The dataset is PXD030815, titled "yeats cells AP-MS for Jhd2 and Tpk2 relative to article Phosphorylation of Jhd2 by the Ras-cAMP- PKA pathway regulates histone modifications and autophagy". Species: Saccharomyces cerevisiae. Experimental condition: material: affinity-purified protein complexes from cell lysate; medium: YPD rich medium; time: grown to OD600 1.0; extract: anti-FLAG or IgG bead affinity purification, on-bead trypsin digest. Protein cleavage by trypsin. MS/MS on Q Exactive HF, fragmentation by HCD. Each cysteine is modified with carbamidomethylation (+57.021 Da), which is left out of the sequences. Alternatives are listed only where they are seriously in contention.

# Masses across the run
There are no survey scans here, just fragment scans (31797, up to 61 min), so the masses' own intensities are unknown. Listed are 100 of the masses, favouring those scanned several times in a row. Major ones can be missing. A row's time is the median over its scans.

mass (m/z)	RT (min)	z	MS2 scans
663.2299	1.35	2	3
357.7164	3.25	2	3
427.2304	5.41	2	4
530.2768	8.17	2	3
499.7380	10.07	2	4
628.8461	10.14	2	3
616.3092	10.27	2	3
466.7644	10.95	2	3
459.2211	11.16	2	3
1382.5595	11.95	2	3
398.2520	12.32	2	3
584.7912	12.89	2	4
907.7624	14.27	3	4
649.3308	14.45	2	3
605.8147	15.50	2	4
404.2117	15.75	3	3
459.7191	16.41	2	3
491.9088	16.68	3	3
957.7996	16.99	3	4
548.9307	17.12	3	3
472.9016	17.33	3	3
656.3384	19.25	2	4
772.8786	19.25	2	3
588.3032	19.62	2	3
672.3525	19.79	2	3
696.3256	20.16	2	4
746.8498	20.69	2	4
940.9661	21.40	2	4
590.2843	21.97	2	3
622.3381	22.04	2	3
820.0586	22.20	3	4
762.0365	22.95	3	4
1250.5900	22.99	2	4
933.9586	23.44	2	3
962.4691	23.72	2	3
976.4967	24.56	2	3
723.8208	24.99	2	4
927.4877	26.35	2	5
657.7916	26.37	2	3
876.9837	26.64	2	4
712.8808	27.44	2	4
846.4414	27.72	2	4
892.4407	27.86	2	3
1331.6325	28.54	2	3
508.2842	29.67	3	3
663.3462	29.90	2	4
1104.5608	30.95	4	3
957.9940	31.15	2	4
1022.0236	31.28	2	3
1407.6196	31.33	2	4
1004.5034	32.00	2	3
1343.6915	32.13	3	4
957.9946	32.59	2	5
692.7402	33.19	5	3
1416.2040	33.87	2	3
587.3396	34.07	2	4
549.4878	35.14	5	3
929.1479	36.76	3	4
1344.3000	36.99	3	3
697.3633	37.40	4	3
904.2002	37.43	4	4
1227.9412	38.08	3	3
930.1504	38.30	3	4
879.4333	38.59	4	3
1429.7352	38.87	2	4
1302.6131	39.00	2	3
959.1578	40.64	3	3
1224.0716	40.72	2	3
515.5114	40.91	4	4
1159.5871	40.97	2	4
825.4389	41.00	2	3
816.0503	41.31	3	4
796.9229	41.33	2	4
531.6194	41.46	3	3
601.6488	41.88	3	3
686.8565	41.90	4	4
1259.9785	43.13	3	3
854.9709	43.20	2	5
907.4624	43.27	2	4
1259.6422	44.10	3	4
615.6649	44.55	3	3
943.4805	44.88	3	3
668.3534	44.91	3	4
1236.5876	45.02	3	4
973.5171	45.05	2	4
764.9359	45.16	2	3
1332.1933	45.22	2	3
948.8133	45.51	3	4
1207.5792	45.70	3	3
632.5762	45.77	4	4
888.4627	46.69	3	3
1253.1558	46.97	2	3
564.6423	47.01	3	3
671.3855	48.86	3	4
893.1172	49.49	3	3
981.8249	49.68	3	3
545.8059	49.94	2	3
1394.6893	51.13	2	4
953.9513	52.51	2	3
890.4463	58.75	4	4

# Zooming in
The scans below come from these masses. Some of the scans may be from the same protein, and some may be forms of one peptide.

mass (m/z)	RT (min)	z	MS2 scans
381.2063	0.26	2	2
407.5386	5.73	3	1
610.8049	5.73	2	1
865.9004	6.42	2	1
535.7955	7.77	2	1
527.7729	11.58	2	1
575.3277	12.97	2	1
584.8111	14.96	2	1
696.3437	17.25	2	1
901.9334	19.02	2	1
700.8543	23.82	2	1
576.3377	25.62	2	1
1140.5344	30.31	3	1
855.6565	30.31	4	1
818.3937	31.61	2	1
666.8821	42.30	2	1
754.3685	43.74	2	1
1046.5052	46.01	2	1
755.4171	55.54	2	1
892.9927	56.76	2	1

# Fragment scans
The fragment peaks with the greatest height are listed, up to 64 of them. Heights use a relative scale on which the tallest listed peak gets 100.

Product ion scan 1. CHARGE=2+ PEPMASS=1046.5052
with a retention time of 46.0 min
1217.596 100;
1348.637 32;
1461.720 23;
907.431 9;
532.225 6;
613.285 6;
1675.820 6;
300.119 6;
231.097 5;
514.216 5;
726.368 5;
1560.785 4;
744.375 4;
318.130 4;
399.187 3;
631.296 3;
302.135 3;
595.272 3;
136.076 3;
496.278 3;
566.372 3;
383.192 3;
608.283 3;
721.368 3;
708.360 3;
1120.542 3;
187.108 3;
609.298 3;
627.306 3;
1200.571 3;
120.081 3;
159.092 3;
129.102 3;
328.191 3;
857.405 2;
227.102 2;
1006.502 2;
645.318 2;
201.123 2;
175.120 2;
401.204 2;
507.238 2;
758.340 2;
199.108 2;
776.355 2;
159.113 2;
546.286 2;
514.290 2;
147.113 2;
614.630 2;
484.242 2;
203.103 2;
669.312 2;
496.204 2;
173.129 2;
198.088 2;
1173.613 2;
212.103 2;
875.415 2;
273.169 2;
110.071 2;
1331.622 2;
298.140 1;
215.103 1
Assignment: TESVDVLMPNVGEITGGSMR
ID confidence: high, 99%
From: Asparagine--tRNA ligase, cytoplasmic (DED81, P38707)
Identified fragments: 159.113 internal-SV-CO, 175.120 y1, 187.108 internal-SV, 203.103 a2, 212.103 internal-PN, 215.103 internal-VD, 231.097 b2, 300.119 b3-H2O, 302.135 internal-SVD, 318.130 b3, 399.187 b4-H2O, 401.204 internal-SVDV, 507.238 y5, 514.216 b5-H2O, 532.225 b5, 608.283 y6, 609.298 y12(2+), 613.285 b6-H2O, 631.296 b6, 721.368 y7, 726.368 b7-H2O, 744.375 b7, 857.405 b8-H2O, 875.415 b8, 907.431 y9, 1006.502 y10, 1120.542 y11, 1200.571 y12-NH3, 1217.596 y12, 1331.622 y13-NH3, 1348.637 y13, 1461.720 y14, 1560.785 y15, 1675.820 y16

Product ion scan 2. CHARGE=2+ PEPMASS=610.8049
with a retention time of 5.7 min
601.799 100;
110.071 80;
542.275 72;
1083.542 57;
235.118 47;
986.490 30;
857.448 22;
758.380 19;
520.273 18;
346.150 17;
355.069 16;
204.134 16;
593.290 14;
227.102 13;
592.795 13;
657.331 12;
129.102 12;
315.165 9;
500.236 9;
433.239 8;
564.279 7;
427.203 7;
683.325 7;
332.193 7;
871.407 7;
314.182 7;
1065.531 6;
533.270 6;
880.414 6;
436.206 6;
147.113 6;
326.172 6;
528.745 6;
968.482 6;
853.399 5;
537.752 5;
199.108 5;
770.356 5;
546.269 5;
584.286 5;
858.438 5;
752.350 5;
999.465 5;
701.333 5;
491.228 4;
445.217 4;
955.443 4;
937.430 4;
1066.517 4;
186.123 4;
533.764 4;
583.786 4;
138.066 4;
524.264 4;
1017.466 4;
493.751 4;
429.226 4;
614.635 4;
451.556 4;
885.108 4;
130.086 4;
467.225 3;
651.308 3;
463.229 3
Assignment: HPEVTHSTQGK
ID confidence: high, 99%
From: GMP synthase [glutamine-hydrolyzing] (GUA1, P38625)
Identified fragments: 110.071 imm(H), 129.102 y1-H2O, 130.086 y1-NH3, 147.113 y1, 186.123 y2-H2O, 199.108 internal-PE-CO, 204.134 y2, 227.102 internal-PE, 235.118 b2, 314.182 y3-H2O, 315.165 y3-NH3, 326.172 internal-PEV, 332.193 y3, 346.150 b3-H2O, 429.226 y8(2+), 433.239 y4, 436.206 b8-H2O(2+), 463.229 b4, 467.225 internal-EVTH, 493.751 y9(2+), 500.236 b9-H2O(2+), 520.273 y5, 528.745 b10-H2O(2+), 533.270 y10-H2O(2+), 533.764 y10-NH3(2+), 537.752 b10(2+), 542.275 y10(2+), 546.269 b5-H2O, 564.279 b5, 601.799 prec-H2O(2+), 651.308 internal-PEVTHS, 657.331 y6, 683.325 b6-H2O, 701.333 b6, 758.380 y7, 770.356 b7-H2O, 857.448 y8, 871.407 b8-H2O, 968.482 y9-H2O, 986.490 y9, 999.465 b9-H2O, 1017.466 b9, 1065.531 y10-H2O, 1066.517 y10-NH3, 1083.542 y10

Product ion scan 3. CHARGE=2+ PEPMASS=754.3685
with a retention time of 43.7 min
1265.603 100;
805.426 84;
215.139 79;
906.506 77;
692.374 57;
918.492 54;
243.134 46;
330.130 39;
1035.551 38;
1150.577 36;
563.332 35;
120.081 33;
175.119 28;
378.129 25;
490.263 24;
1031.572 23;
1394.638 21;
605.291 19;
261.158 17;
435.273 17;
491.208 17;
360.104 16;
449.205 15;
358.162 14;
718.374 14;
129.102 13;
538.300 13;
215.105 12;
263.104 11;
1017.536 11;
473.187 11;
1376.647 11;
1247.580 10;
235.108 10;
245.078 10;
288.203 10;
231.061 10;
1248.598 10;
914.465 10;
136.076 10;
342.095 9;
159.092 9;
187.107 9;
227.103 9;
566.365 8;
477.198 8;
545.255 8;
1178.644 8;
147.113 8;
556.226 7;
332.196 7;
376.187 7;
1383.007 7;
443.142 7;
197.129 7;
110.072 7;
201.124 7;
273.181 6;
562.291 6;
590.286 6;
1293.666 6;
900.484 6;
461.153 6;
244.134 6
Assignment: LEDDETLEQFLR
ID confidence: high, 99%
From: Fimbrin (SAC6, P32599)
Identified fragments: 120.081 imm(F), 175.119 y1, 215.139 a2, 231.061 internal-DD, 243.134 b2, 245.078 internal-ED, 261.158 internal-FL, 288.203 y2, 342.095 internal-EDD-H2O, 358.162 b3, 360.104 internal-EDD, 435.273 y3, 461.153 internal-DDET, 473.187 b4, 563.332 y4, 692.374 y5, 906.506 y7, 1017.536 y8-H2O, 1035.551 y8, 1150.577 y9, 1265.603 y10, 1376.647 y11-H2O, 1394.638 y11

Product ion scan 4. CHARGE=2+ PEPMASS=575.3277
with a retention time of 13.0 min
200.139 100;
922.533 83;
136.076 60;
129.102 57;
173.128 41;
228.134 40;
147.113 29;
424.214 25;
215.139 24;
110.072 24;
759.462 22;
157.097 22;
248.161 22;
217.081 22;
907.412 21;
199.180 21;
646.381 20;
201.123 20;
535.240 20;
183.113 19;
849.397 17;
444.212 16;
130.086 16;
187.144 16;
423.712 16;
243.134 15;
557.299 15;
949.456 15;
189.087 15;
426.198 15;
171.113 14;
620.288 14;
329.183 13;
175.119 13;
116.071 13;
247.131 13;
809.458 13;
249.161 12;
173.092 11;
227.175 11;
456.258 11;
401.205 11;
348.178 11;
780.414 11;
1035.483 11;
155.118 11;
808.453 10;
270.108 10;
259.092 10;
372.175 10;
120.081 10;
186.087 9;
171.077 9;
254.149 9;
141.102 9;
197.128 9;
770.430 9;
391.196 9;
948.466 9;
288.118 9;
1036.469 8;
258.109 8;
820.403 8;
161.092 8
Assignment: NIYIEEIKK
ID confidence: fairly high, 95%
From: GMP synthase [glutamine-hydrolyzing] (GUA1, P38625)
Identified fragments: 129.102 y1-H2O, 130.086 y1-NH3, 136.076 imm(Y), 147.113 y1, 200.139 a2, 228.134 b2, 372.175 internal-IEE, 391.196 b3, 535.240 internal-YIEE, 646.381 y5, 759.462 y6, 922.533 y7

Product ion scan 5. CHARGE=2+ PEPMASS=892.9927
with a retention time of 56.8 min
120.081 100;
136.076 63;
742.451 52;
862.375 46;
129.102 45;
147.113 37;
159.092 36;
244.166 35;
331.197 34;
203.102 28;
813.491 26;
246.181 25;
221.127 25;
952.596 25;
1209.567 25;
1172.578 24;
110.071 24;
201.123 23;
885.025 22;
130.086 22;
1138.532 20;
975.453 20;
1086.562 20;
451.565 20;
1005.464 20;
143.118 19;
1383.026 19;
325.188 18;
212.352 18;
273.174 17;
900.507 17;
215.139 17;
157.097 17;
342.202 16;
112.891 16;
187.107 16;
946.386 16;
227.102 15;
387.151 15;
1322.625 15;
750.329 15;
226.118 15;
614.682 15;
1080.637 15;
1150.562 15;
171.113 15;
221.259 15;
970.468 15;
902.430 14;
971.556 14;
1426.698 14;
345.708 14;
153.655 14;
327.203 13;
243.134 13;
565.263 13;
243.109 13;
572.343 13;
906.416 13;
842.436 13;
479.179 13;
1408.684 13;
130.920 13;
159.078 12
Assignment: TFDDLLQHIETLIVK
ID confidence: high, 99%
From: Asparagine--tRNA ligase, cytoplasmic (DED81, P38707)
Identified fragments: 110.071 imm(H), 120.081 imm(F), 129.102 y1-H2O, 130.086 y1-NH3, 147.113 y1, 221.127 a2, 246.181 y2, 342.202 internal-DLL, 479.179 b4, 952.596 y8, 970.468 b8, 1080.637 y9, 1408.684 b12-H2O, 1426.698 b12

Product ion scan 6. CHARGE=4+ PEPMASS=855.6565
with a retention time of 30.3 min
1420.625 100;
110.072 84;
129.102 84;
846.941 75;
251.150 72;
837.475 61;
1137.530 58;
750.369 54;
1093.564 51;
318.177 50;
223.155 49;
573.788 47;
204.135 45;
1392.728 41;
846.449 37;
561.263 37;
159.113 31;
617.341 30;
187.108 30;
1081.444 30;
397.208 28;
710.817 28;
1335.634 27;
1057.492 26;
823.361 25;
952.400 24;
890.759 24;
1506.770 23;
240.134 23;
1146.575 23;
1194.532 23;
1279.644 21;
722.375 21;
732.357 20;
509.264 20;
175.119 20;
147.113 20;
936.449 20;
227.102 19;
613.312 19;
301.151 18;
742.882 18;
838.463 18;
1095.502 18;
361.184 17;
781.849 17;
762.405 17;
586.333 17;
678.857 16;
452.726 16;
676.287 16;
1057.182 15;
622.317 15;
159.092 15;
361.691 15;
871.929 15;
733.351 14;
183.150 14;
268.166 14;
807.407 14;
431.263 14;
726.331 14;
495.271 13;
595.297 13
Assignment: HLFNTHPGLEPIQEEEKPEIEEFDAEGER
ID confidence: high, 99%
From: Fimbrin (SAC6, P32599)
Identified fragments: 110.072 imm(H), 175.119 y1, 223.155 a2, 227.102 internal-EP, 251.150 b2, 268.166 internal-PGL, 361.184 y3, 397.208 internal-PGLE, 452.726 b8(2+), 509.264 b9(2+), 561.263 y5, 573.788 b10(2+), 595.297 b5-H2O, 613.312 b5, 622.317 b11(2+), 676.287 y6, 678.857 b12(2+), 710.817 y12(2+), 722.375 a6, 726.331 y18(3+), 732.357 b6-H2O, 742.882 b13(2+), 750.369 b6, 807.407 b14(2+), 823.361 y7, 871.929 b15(2+), 890.759 y23(3+), 936.449 b16(2+), 952.400 y8, 1081.444 y9, 1137.530 y19(2+), 1146.575 b10, 1194.532 y10, 1335.634 y23(2+), 1420.625 y12

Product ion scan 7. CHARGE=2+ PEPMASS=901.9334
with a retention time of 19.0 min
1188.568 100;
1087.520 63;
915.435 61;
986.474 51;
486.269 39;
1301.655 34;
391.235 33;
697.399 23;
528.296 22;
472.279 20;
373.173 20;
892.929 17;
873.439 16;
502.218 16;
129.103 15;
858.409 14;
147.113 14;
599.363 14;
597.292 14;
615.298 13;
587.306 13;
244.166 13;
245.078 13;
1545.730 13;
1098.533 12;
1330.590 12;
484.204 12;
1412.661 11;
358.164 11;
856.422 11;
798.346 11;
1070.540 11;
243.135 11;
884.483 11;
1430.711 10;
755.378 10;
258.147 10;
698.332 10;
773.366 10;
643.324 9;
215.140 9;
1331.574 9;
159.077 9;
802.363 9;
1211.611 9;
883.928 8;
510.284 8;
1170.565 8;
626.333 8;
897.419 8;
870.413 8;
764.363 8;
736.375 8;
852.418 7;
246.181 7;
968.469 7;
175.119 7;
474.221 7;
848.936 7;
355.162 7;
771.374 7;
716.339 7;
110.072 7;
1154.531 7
Assignment: TGVDELTTAGSQDHPFK
ID confidence: high, 99%
From: Asparagine--tRNA ligase, cytoplasmic (DED81, P38707)
Identified fragments: 110.072 imm(H), 129.103 y1-H2O, 147.113 y1, 159.077 b2, 215.140 internal-LT, 243.135 internal-EL, 245.078 internal-DE, 258.147 b3, 355.162 b4-H2O, 358.164 internal-DEL, 373.173 b4, 391.235 y3, 474.221 a5, 484.204 b5-H2O, 502.218 b5, 510.284 y4-H2O, 528.296 y4, 587.306 a6, 597.292 b6-H2O, 615.298 b6, 643.324 y5, 698.332 b7-H2O, 716.339 b7, 764.363 y14-H2O(2+), 771.374 y6, 773.366 y14(2+), 858.409 y7, 870.413 b9-H2O, 892.929 prec-H2O(2+), 897.419 y8-H2O, 915.435 y8, 968.469 y9-H2O, 986.474 y9, 1087.520 y10, 1170.565 y11-H2O, 1188.568 y11, 1301.655 y12, 1430.711 y13, 1545.730 y14

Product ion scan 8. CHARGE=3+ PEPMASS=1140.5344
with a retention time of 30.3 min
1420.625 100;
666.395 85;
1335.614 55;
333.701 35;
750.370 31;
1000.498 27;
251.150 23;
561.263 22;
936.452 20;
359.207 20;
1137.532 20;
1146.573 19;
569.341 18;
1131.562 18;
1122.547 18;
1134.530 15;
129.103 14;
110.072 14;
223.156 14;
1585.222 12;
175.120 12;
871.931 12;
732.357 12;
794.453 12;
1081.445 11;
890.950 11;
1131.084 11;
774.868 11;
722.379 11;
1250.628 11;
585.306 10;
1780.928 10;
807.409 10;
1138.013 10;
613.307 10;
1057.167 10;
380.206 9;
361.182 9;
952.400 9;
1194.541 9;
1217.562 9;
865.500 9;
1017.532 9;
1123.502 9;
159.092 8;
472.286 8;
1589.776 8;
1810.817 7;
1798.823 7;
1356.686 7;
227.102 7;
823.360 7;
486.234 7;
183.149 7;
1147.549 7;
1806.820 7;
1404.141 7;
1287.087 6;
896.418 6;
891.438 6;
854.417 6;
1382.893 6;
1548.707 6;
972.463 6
The same neutral mass as scan 6, at another charge and at about the same time. The peaks in common include scan 6's y5, y7, y8, y9, y10, y12, y19(2+) and y23(2+).
Assignment: HLFNTHPGLEPIQEEEKPEIEEFDAEGER
ID confidence: high, 99%
From: Fimbrin (SAC6, P32599)
Identified fragments: 110.072 imm(H), 175.120 y1, 223.156 a2, 227.102 internal-EP, 251.150 b2, 361.182 y3, 380.206 b3-H2O, 561.263 y5, 613.307 b5, 722.379 a6, 732.357 b6-H2O, 750.370 b6, 774.868 y13(2+), 807.409 b14(2+), 823.360 y7, 871.931 b15(2+), 936.452 b16(2+), 952.400 y8, 1000.498 b17(2+), 1017.532 b9, 1057.167 y27(3+), 1081.445 y9, 1134.530 prec-H2O(3+), 1137.532 y19(2+), 1146.573 b10, 1194.541 y10, 1287.087 y22(2+), 1335.614 y23(2+), 1356.686 b12, 1404.141 y24(2+), 1420.625 y12, 1548.707 y13, 1585.222 y27(2+), 1806.820 y15

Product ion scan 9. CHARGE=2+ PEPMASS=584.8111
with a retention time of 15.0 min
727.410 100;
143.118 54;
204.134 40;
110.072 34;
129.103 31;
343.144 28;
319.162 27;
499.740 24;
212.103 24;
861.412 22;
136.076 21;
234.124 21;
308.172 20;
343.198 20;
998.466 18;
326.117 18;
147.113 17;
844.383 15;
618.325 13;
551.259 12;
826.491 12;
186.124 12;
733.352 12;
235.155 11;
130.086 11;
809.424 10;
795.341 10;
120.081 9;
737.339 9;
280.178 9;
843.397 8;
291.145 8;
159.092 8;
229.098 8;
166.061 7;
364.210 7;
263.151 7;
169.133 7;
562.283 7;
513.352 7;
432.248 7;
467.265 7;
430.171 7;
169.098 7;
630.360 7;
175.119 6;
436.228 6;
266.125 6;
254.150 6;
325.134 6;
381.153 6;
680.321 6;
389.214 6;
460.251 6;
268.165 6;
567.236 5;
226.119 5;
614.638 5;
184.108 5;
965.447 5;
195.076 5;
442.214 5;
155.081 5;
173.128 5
Assignment: NPMVPGLAQGGK
ID confidence: high, 99%
From: Tyrosine--tRNA ligase, cytoplasmic (TYS1, P36421)
Identified fragments: 129.103 y1-H2O, 130.086 y1-NH3, 147.113 y1, 184.108 a2, 186.124 y2-H2O, 195.076 b2-NH3, 204.134 y2, 212.103 b2, 254.150 internal-VPG, 268.165 internal-PGL, 325.134 b3-H2O, 326.117 b3-NH3, 343.144 b3, 364.210 y8(2+), 389.214 y4, 442.214 b4, 460.251 y5, 467.265 internal-PGLAQ, 630.360 y7, 727.410 y8

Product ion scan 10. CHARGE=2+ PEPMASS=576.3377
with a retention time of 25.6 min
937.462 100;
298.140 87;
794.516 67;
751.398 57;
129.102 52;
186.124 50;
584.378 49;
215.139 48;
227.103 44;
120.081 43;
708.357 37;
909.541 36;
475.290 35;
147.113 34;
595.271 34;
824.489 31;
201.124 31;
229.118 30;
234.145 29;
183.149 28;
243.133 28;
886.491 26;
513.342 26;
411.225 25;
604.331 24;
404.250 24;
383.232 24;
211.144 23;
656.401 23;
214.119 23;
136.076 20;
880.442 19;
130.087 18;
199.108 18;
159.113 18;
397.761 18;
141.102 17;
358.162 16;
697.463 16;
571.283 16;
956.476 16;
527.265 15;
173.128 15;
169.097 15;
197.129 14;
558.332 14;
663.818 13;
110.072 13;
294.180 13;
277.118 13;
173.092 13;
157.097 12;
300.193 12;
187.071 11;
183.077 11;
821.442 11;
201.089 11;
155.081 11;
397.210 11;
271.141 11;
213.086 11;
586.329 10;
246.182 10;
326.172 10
Assignment: LEDPIAGPLVK
ID confidence: high, 99%
From: Asparagine--tRNA ligase, cytoplasmic (DED81, P38707)
Identified fragments: 129.102 y1-H2O, 130.087 y1-NH3, 147.113 y1, 215.139 a2, 243.133 b2, 246.182 y2, 326.172 internal-DPI, 358.162 b3, 397.210 internal-DPIA, 397.761 y8(2+), 513.342 y5, 584.378 y6, 697.463 y7, 794.516 y8, 909.541 y9

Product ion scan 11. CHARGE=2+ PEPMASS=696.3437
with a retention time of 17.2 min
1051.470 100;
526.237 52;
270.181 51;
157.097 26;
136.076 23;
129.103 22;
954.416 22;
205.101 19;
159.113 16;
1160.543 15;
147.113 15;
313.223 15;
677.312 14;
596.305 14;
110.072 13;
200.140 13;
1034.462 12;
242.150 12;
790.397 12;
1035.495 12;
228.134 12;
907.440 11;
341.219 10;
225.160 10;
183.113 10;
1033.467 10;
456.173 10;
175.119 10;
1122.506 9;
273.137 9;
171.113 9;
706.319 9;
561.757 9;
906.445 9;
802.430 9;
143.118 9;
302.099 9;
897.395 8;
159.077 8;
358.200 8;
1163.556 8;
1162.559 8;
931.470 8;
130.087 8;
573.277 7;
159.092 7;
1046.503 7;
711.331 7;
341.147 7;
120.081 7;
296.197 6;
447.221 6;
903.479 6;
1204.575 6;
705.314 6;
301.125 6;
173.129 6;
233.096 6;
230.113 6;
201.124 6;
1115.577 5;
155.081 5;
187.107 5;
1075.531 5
Assignment: VGLAPGGEDSFTNK
ID confidence: high, 99%
From: Asparagine--tRNA ligase, cytoplasmic (DED81, P38707)
Identified fragments: 120.081 imm(F), 129.103 a2, 130.087 y1-NH3, 143.118 internal-GL-CO, 147.113 y1, 155.081 internal-PG, 157.097 b2, 171.113 internal-GL, 242.150 internal-GLA, 270.181 b3, 302.099 internal-GED, 313.223 a4, 341.147 internal-PGGE, 341.219 b4, 456.173 internal-PGGED, 526.237 y10(2+), 561.757 y11(2+), 596.305 y5, 711.331 y6, 897.395 y8, 954.416 y9, 1033.467 y10-H2O, 1034.462 y10-H2O+i, 1051.470 y10, 1122.506 y11

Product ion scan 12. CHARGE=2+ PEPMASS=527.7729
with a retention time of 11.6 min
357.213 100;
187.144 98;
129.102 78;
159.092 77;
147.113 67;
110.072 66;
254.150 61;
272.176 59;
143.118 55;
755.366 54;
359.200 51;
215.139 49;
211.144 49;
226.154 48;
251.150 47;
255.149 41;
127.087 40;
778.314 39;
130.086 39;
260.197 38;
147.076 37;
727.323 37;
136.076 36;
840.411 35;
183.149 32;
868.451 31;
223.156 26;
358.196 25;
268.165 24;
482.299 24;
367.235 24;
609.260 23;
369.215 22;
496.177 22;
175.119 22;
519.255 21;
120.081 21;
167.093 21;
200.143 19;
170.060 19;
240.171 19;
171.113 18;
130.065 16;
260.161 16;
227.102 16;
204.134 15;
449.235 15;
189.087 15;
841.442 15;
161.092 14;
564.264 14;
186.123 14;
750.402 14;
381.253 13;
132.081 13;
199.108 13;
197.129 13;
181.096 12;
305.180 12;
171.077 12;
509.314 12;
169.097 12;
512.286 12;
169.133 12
Assignment: WLNEHDIK
ID confidence: fairly high, 90%
From: Asparagine--tRNA ligase, cytoplasmic (DED81, P38707)
Identified fragments: 110.072 imm(H), 129.102 y1-H2O, 130.086 y1-NH3, 147.113 y1, 159.092 imm(W), 260.197 y2, 272.176 a2, 357.213 y3-H2O, 358.196 y3-NH3, 496.177 internal-NEHD, 512.286 y4, 519.255 prec-NH3(2+), 755.366 y6, 778.314 b6-NH3, 868.451 y7

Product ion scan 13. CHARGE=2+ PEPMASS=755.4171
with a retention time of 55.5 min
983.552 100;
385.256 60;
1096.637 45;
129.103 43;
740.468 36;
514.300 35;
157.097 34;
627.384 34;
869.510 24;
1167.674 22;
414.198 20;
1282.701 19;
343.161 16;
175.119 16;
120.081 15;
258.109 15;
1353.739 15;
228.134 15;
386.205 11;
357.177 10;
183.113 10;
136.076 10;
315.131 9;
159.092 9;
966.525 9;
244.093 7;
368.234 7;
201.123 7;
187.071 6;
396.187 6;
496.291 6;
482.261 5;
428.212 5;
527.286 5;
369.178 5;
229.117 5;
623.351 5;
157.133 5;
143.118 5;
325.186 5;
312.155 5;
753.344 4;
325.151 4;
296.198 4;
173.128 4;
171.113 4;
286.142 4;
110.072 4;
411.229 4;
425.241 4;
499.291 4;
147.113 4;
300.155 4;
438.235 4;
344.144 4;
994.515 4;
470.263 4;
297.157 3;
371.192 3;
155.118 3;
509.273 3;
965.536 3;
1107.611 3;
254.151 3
Assignment: GVADAINELLEPIR
ID confidence: high, 99%
From: Tyrosine--tRNA ligase, cytoplasmic (TYS1, P36421)
Identified fragments: 129.103 a2, 143.118 internal-VA-CO, 157.097 b2, 171.113 internal-VA, 175.119 y1, 187.071 internal-AD, 228.134 b3, 244.093 internal-NE, 258.109 internal-ADA, 286.142 internal-VAD, 300.155 internal-DAI, 325.151 b4-H2O, 343.161 b4, 357.177 internal-INE, 371.192 internal-ADAI, 385.256 y3, 386.205 a5, 396.187 b5-H2O, 414.198 b5, 428.212 internal-AINE, 470.263 internal-INEL, 496.291 y4-H2O, 499.291 a6, 509.273 b6-H2O, 514.300 y4, 527.286 b6, 627.384 y5, 740.468 y6, 753.344 b8-NH3, 869.510 y7, 965.536 y8-H2O, 966.525 y8-NH3, 983.552 y8, 1096.637 y9, 1167.674 y10, 1282.701 y11, 1353.739 y12

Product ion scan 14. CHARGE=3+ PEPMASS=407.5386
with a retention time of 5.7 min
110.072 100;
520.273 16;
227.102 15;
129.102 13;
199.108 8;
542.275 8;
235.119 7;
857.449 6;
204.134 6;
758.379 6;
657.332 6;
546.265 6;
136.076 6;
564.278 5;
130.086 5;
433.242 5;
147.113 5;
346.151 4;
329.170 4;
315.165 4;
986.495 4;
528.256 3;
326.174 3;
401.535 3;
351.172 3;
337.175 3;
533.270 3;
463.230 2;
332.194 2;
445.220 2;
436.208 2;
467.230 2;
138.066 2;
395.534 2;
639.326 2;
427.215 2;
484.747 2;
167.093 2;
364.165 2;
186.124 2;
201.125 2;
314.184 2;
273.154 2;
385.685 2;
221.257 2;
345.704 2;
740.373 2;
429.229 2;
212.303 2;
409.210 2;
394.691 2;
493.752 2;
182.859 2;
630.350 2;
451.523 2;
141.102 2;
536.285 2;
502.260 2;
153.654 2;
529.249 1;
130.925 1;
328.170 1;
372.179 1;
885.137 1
The same neutral mass as scan 2, in a different charge state and at about the same time. Recurring here: that scan's y5, y6, y7, y8, y8(2+), y9, y9(2+) and y10(2+).
Assignment: HPEVTHSTQGK
ID confidence: high, 99%
From: GMP synthase [glutamine-hydrolyzing] (GUA1, P38625)
Identified fragments: 110.072 imm(H), 129.102 y1-H2O, 130.086 y1-NH3, 147.113 y1, 186.124 y2-H2O, 199.108 internal-PE-CO, 201.125 internal-VT, 204.134 y2, 227.102 internal-PE, 235.119 b2, 314.184 y3-H2O, 315.165 y3-NH3, 326.174 internal-PEV, 329.170 y6(2+), 332.194 y3, 346.151 b3-H2O, 351.172 b6(2+), 364.165 b3, 385.685 b7-H2O(2+), 394.691 b7(2+), 401.535 prec-H2O(3+), 429.229 y8(2+), 433.242 y4, 436.208 b8-H2O(2+), 463.230 b4, 484.747 y9-H2O(2+), 493.752 y9(2+), 502.260 y5-H2O, 520.273 y5, 533.270 y10-H2O(2+), 536.285 a5, 542.275 y10(2+), 546.265 b5-H2O, 564.278 b5, 639.326 y6-H2O, 657.332 y6, 740.373 y7-H2O, 758.379 y7, 857.449 y8, 986.495 y9

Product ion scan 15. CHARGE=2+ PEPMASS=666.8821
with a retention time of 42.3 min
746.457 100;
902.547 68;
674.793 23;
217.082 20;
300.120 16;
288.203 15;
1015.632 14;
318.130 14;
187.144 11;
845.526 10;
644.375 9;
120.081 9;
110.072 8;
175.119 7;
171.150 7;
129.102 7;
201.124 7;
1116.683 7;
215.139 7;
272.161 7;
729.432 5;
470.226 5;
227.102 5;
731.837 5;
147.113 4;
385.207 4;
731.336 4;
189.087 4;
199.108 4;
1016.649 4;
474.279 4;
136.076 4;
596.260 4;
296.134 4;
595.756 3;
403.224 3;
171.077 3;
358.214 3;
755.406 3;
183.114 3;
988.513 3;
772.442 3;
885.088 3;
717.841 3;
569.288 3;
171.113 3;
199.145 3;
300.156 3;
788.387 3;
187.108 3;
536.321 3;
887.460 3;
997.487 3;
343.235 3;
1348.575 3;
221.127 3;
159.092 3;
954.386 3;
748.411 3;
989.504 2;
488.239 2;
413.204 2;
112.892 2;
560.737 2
Assignment: TDTIGVPIFLTR
ID confidence: high, 99%
From: Asparagine--tRNA ligase, cytoplasmic (DED81, P38707)
Identified fragments: 120.081 imm(F), 171.113 internal-IG, 175.119 y1, 187.144 internal-TI-CO, 189.087 a2, 215.139 internal-TI, 217.082 b2, 272.161 internal-TIG, 300.120 b3-H2O, 318.130 b3, 358.214 internal-PIF, 413.204 b4-H2O, 470.226 b5-H2O, 488.239 b5, 536.321 y4, 569.288 b6-H2O, 729.432 y6-NH3, 746.457 y6, 845.526 y7, 902.547 y8, 1015.632 y9, 1116.683 y10

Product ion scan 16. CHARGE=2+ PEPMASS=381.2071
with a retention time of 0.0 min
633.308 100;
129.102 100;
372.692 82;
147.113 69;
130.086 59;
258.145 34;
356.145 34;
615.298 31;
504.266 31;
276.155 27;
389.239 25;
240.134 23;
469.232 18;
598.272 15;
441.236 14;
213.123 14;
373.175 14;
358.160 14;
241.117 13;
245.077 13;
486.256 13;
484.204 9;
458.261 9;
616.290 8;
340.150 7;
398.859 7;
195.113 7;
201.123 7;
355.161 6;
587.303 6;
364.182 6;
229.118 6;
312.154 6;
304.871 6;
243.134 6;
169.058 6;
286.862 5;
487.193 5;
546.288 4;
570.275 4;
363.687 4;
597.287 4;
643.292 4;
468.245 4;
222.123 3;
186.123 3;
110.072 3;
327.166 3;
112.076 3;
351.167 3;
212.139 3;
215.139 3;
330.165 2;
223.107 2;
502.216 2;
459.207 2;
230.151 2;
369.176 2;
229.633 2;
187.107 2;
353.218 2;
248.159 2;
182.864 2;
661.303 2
Assignment: GSIDIEK
ID confidence: low, 45%
Other possibilities: GDISIEK [very low, 10%]; SVADIEK [very low, 5%]
Identified fragments for the leading candidate: 129.102 y1-H2O, 130.086 y1-NH3, 147.113 y1, 201.123 internal-SI, 215.139 internal-IE-CO, 229.118 internal-ID, 230.151 a3, 240.134 b3-H2O, 243.134 internal-IE, 258.145 b3, 276.155 y2, 340.150 internal-DIE-H2O, 355.161 b4-H2O, 358.160 internal-DIE, 372.692 prec-NH3(2+), 373.175 b4, 389.239 y3, 458.261 a5, 468.245 b5-H2O, 486.256 b5, 504.266 y4, 587.303 a6, 597.287 b6-H2O, 615.298 b6

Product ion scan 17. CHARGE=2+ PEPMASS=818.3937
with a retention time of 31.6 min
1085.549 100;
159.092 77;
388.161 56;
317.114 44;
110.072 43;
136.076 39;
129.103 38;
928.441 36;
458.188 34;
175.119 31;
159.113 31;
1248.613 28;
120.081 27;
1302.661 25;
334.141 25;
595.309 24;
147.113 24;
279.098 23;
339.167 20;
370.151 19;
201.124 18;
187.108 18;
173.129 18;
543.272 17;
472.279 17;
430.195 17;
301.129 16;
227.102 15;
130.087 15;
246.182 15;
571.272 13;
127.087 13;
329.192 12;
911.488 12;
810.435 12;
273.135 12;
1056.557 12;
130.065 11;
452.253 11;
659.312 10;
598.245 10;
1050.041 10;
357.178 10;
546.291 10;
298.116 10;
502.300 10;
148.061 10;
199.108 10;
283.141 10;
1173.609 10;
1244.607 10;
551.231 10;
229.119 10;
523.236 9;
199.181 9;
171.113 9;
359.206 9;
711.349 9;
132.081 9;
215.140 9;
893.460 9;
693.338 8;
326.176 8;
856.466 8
Assignment: YDITSKPPATVEWE
ID confidence: medium, 70%
From: GMP synthase [glutamine-hydrolyzing] (GUA1, P38625), if the peptide is right
Identified fragments: 136.076 imm(Y), 148.061 y1, 159.092 imm(W), 279.098 b2, 334.141 y2, 595.309 internal-PPATVE, 928.441 y8, 1173.609 b11, 1244.607 y11, 1302.661 b12

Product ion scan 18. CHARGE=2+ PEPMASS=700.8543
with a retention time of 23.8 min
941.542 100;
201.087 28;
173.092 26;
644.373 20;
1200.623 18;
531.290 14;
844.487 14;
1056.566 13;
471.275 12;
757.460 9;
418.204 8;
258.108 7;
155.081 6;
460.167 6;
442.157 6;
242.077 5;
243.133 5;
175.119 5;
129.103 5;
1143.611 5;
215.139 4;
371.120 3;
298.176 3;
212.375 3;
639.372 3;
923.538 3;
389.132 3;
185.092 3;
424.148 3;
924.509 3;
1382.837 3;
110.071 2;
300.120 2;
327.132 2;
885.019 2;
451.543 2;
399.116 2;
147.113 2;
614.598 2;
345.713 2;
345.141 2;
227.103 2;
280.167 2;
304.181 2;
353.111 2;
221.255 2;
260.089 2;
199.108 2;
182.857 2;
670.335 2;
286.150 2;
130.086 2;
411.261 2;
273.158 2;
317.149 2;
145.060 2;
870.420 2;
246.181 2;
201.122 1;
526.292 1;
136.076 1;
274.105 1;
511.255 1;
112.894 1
Assignment: AEGSDPSLLLDQR
ID confidence: high, 99%
From: Asparagine--tRNA ligase, cytoplasmic (DED81, P38707)
Identified fragments: 145.060 internal-GS, 173.092 a2, 175.119 y1, 185.092 internal-PS, 201.087 b2, 201.122 internal-SL, 242.077 internal-GSD-H2O, 258.108 b3, 260.089 internal-GSD, 274.105 internal-EGS, 280.167 internal-PSL-H2O, 286.150 y2-NH3, 298.176 internal-PSL, 300.120 internal-SDP, 327.132 b4-H2O, 345.141 b4, 389.132 internal-EGSD, 411.261 internal-PSLL, 418.204 y3, 442.157 b5-H2O, 460.167 b5, 471.275 y8(2+), 531.290 y4, 639.372 internal-PSLLLD, 644.373 y5, 757.460 y6, 844.487 y7, 870.420 b9, 923.538 y8-H2O, 924.509 y8-NH3, 941.542 y8, 1056.566 y9, 1143.611 y10, 1200.623 y11

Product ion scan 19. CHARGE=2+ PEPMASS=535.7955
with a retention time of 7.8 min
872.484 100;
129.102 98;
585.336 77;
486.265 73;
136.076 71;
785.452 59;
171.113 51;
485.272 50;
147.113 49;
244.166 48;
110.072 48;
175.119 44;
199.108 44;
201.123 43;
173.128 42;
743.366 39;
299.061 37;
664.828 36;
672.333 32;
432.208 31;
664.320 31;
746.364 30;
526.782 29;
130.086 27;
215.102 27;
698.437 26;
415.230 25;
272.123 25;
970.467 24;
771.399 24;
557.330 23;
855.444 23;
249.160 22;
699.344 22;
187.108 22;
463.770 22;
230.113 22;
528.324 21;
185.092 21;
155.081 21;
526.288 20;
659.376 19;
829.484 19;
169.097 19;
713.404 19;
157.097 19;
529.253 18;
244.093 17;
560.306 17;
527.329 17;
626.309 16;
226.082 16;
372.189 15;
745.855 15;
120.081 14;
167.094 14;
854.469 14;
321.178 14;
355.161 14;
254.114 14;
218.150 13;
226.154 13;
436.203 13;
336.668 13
Assignment: TPSSLVAGNPK
ID confidence: high, 99%
From: Fimbrin (SAC6, P32599)
Identified fragments: 129.102 y1-H2O, 130.086 y1-NH3, 147.113 y1, 171.113 a2, 199.108 b2, 226.154 y2-H2O, 244.166 y2, 254.114 internal-PSS-H2O, 272.123 internal-PSS, 355.161 b4-H2O, 415.230 y4, 485.272 y10(2+), 785.452 y8, 854.469 y9-H2O, 872.484 y9

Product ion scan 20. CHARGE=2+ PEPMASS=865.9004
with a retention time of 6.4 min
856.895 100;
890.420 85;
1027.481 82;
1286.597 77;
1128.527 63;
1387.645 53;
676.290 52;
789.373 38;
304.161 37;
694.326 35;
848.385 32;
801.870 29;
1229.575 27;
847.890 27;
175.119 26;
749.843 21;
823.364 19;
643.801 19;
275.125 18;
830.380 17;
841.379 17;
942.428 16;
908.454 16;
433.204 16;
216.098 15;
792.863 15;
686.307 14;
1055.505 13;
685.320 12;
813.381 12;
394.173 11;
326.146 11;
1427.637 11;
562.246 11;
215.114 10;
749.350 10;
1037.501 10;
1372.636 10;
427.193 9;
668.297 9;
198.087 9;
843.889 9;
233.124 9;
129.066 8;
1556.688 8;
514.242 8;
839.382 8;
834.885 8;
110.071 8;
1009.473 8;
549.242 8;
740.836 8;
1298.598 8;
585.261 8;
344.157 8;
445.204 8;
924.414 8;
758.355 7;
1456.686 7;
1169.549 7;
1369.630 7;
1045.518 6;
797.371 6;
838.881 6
Assignment: AGSQTGTTHTINEEER
ID confidence: high, 99%
From: Fimbrin (SAC6, P32599)
Identified fragments: 110.071 imm(H), 129.066 b2, 175.119 y1, 198.087 b3-H2O, 216.098 b3, 304.161 y2, 326.146 b4-H2O, 344.157 b4, 427.193 b5-H2O, 433.204 y3, 445.204 b5, 514.242 y8(2+), 562.246 y4, 585.261 b7-H2O, 643.801 y11(2+), 676.290 y5, 685.320 y12-H2O(2+), 686.307 b8-H2O, 694.326 y12(2+), 749.350 y13-H2O(2+), 749.843 y13-NH3(2+), 758.355 y13(2+), 789.373 y6, 792.863 y14-H2O(2+), 801.870 y14(2+), 813.381 a9, 823.364 b9-H2O, 830.380 y15(2+), 841.379 b9, 856.895 prec-H2O(2+), 890.420 y7, 924.414 b10-H2O, 942.428 b10, 1009.473 y8-H2O, 1027.481 y8, 1037.501 b11-H2O, 1055.505 b11, 1128.527 y9, 1169.549 b12, 1229.575 y10, 1286.597 y11, 1298.598 b13, 1369.630 y12-H2O, 1387.645 y12, 1427.637 b14, 1556.688 b15

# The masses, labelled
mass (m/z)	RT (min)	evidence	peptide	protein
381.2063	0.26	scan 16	GSIDIEK (only a guess)	-
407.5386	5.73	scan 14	HPEVTHSTQGK	GUA1
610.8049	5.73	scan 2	HPEVTHSTQGK	GUA1
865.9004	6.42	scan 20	AGSQTGTTHTINEEER	SAC6
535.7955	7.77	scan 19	TPSSLVAGNPK	SAC6
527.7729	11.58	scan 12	WLNEHDIK	DED81
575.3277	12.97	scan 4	NIYIEEIKK	GUA1
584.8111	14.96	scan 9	NPMVPGLAQGGK	TYS1
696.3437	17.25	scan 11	VGLAPGGEDSFTNK	DED81
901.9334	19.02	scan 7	TGVDELTTAGSQDHPFK	DED81
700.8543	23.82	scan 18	AEGSDPSLLLDQR	DED81
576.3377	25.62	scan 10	LEDPIAGPLVK	DED81
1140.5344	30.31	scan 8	HLFNTHPGLEPIQEEEKPEIEEFDAEGER	SAC6
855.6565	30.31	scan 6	HLFNTHPGLEPIQEEEKPEIEEFDAEGER	SAC6
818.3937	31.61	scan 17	YDITSKPPATVEWE (uncertain)	GUA1, if the peptide is right
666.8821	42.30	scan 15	TDTIGVPIFLTR	DED81
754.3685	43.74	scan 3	LEDDETLEQFLR	SAC6
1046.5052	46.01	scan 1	TESVDVLMPNVGEITGGSMR	DED81
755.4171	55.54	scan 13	GVADAINELLEPIR	TYS1
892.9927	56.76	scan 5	TFDDLLQHIETLIVK	DED81

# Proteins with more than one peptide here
- Scans 1, 5, 7, 10, 11, 12, 15 and 18: 8 peptides of Asparagine--tRNA ligase, cytoplasmic (DED81, P38707). These scans cover residues 10-26, 211-224, 226-238, 351-365, 371-381, 405-412, 434-445 and 465-484 of its 554 residues.
- Scans 2, 4 and 14: 2 peptides of GMP synthase [glutamine-hydrolyzing] (GUA1, P38625). These scans cover residues 176-186 and 429-437 of its 525 residues. Scan 17 may belong here too.
- Scans 3, 6, 8, 19 and 20: 4 peptides of Fimbrin (SAC6, P32599). These scans cover residues 127-142, 275-286, 366-376 and 384-412 of its 642 residues.
- Scans 9 and 13: 2 peptides of Tyrosine--tRNA ligase, cytoplasmic (TYS1, P36421). These scans cover residues 216-227 and 325-338 of its 394 residues.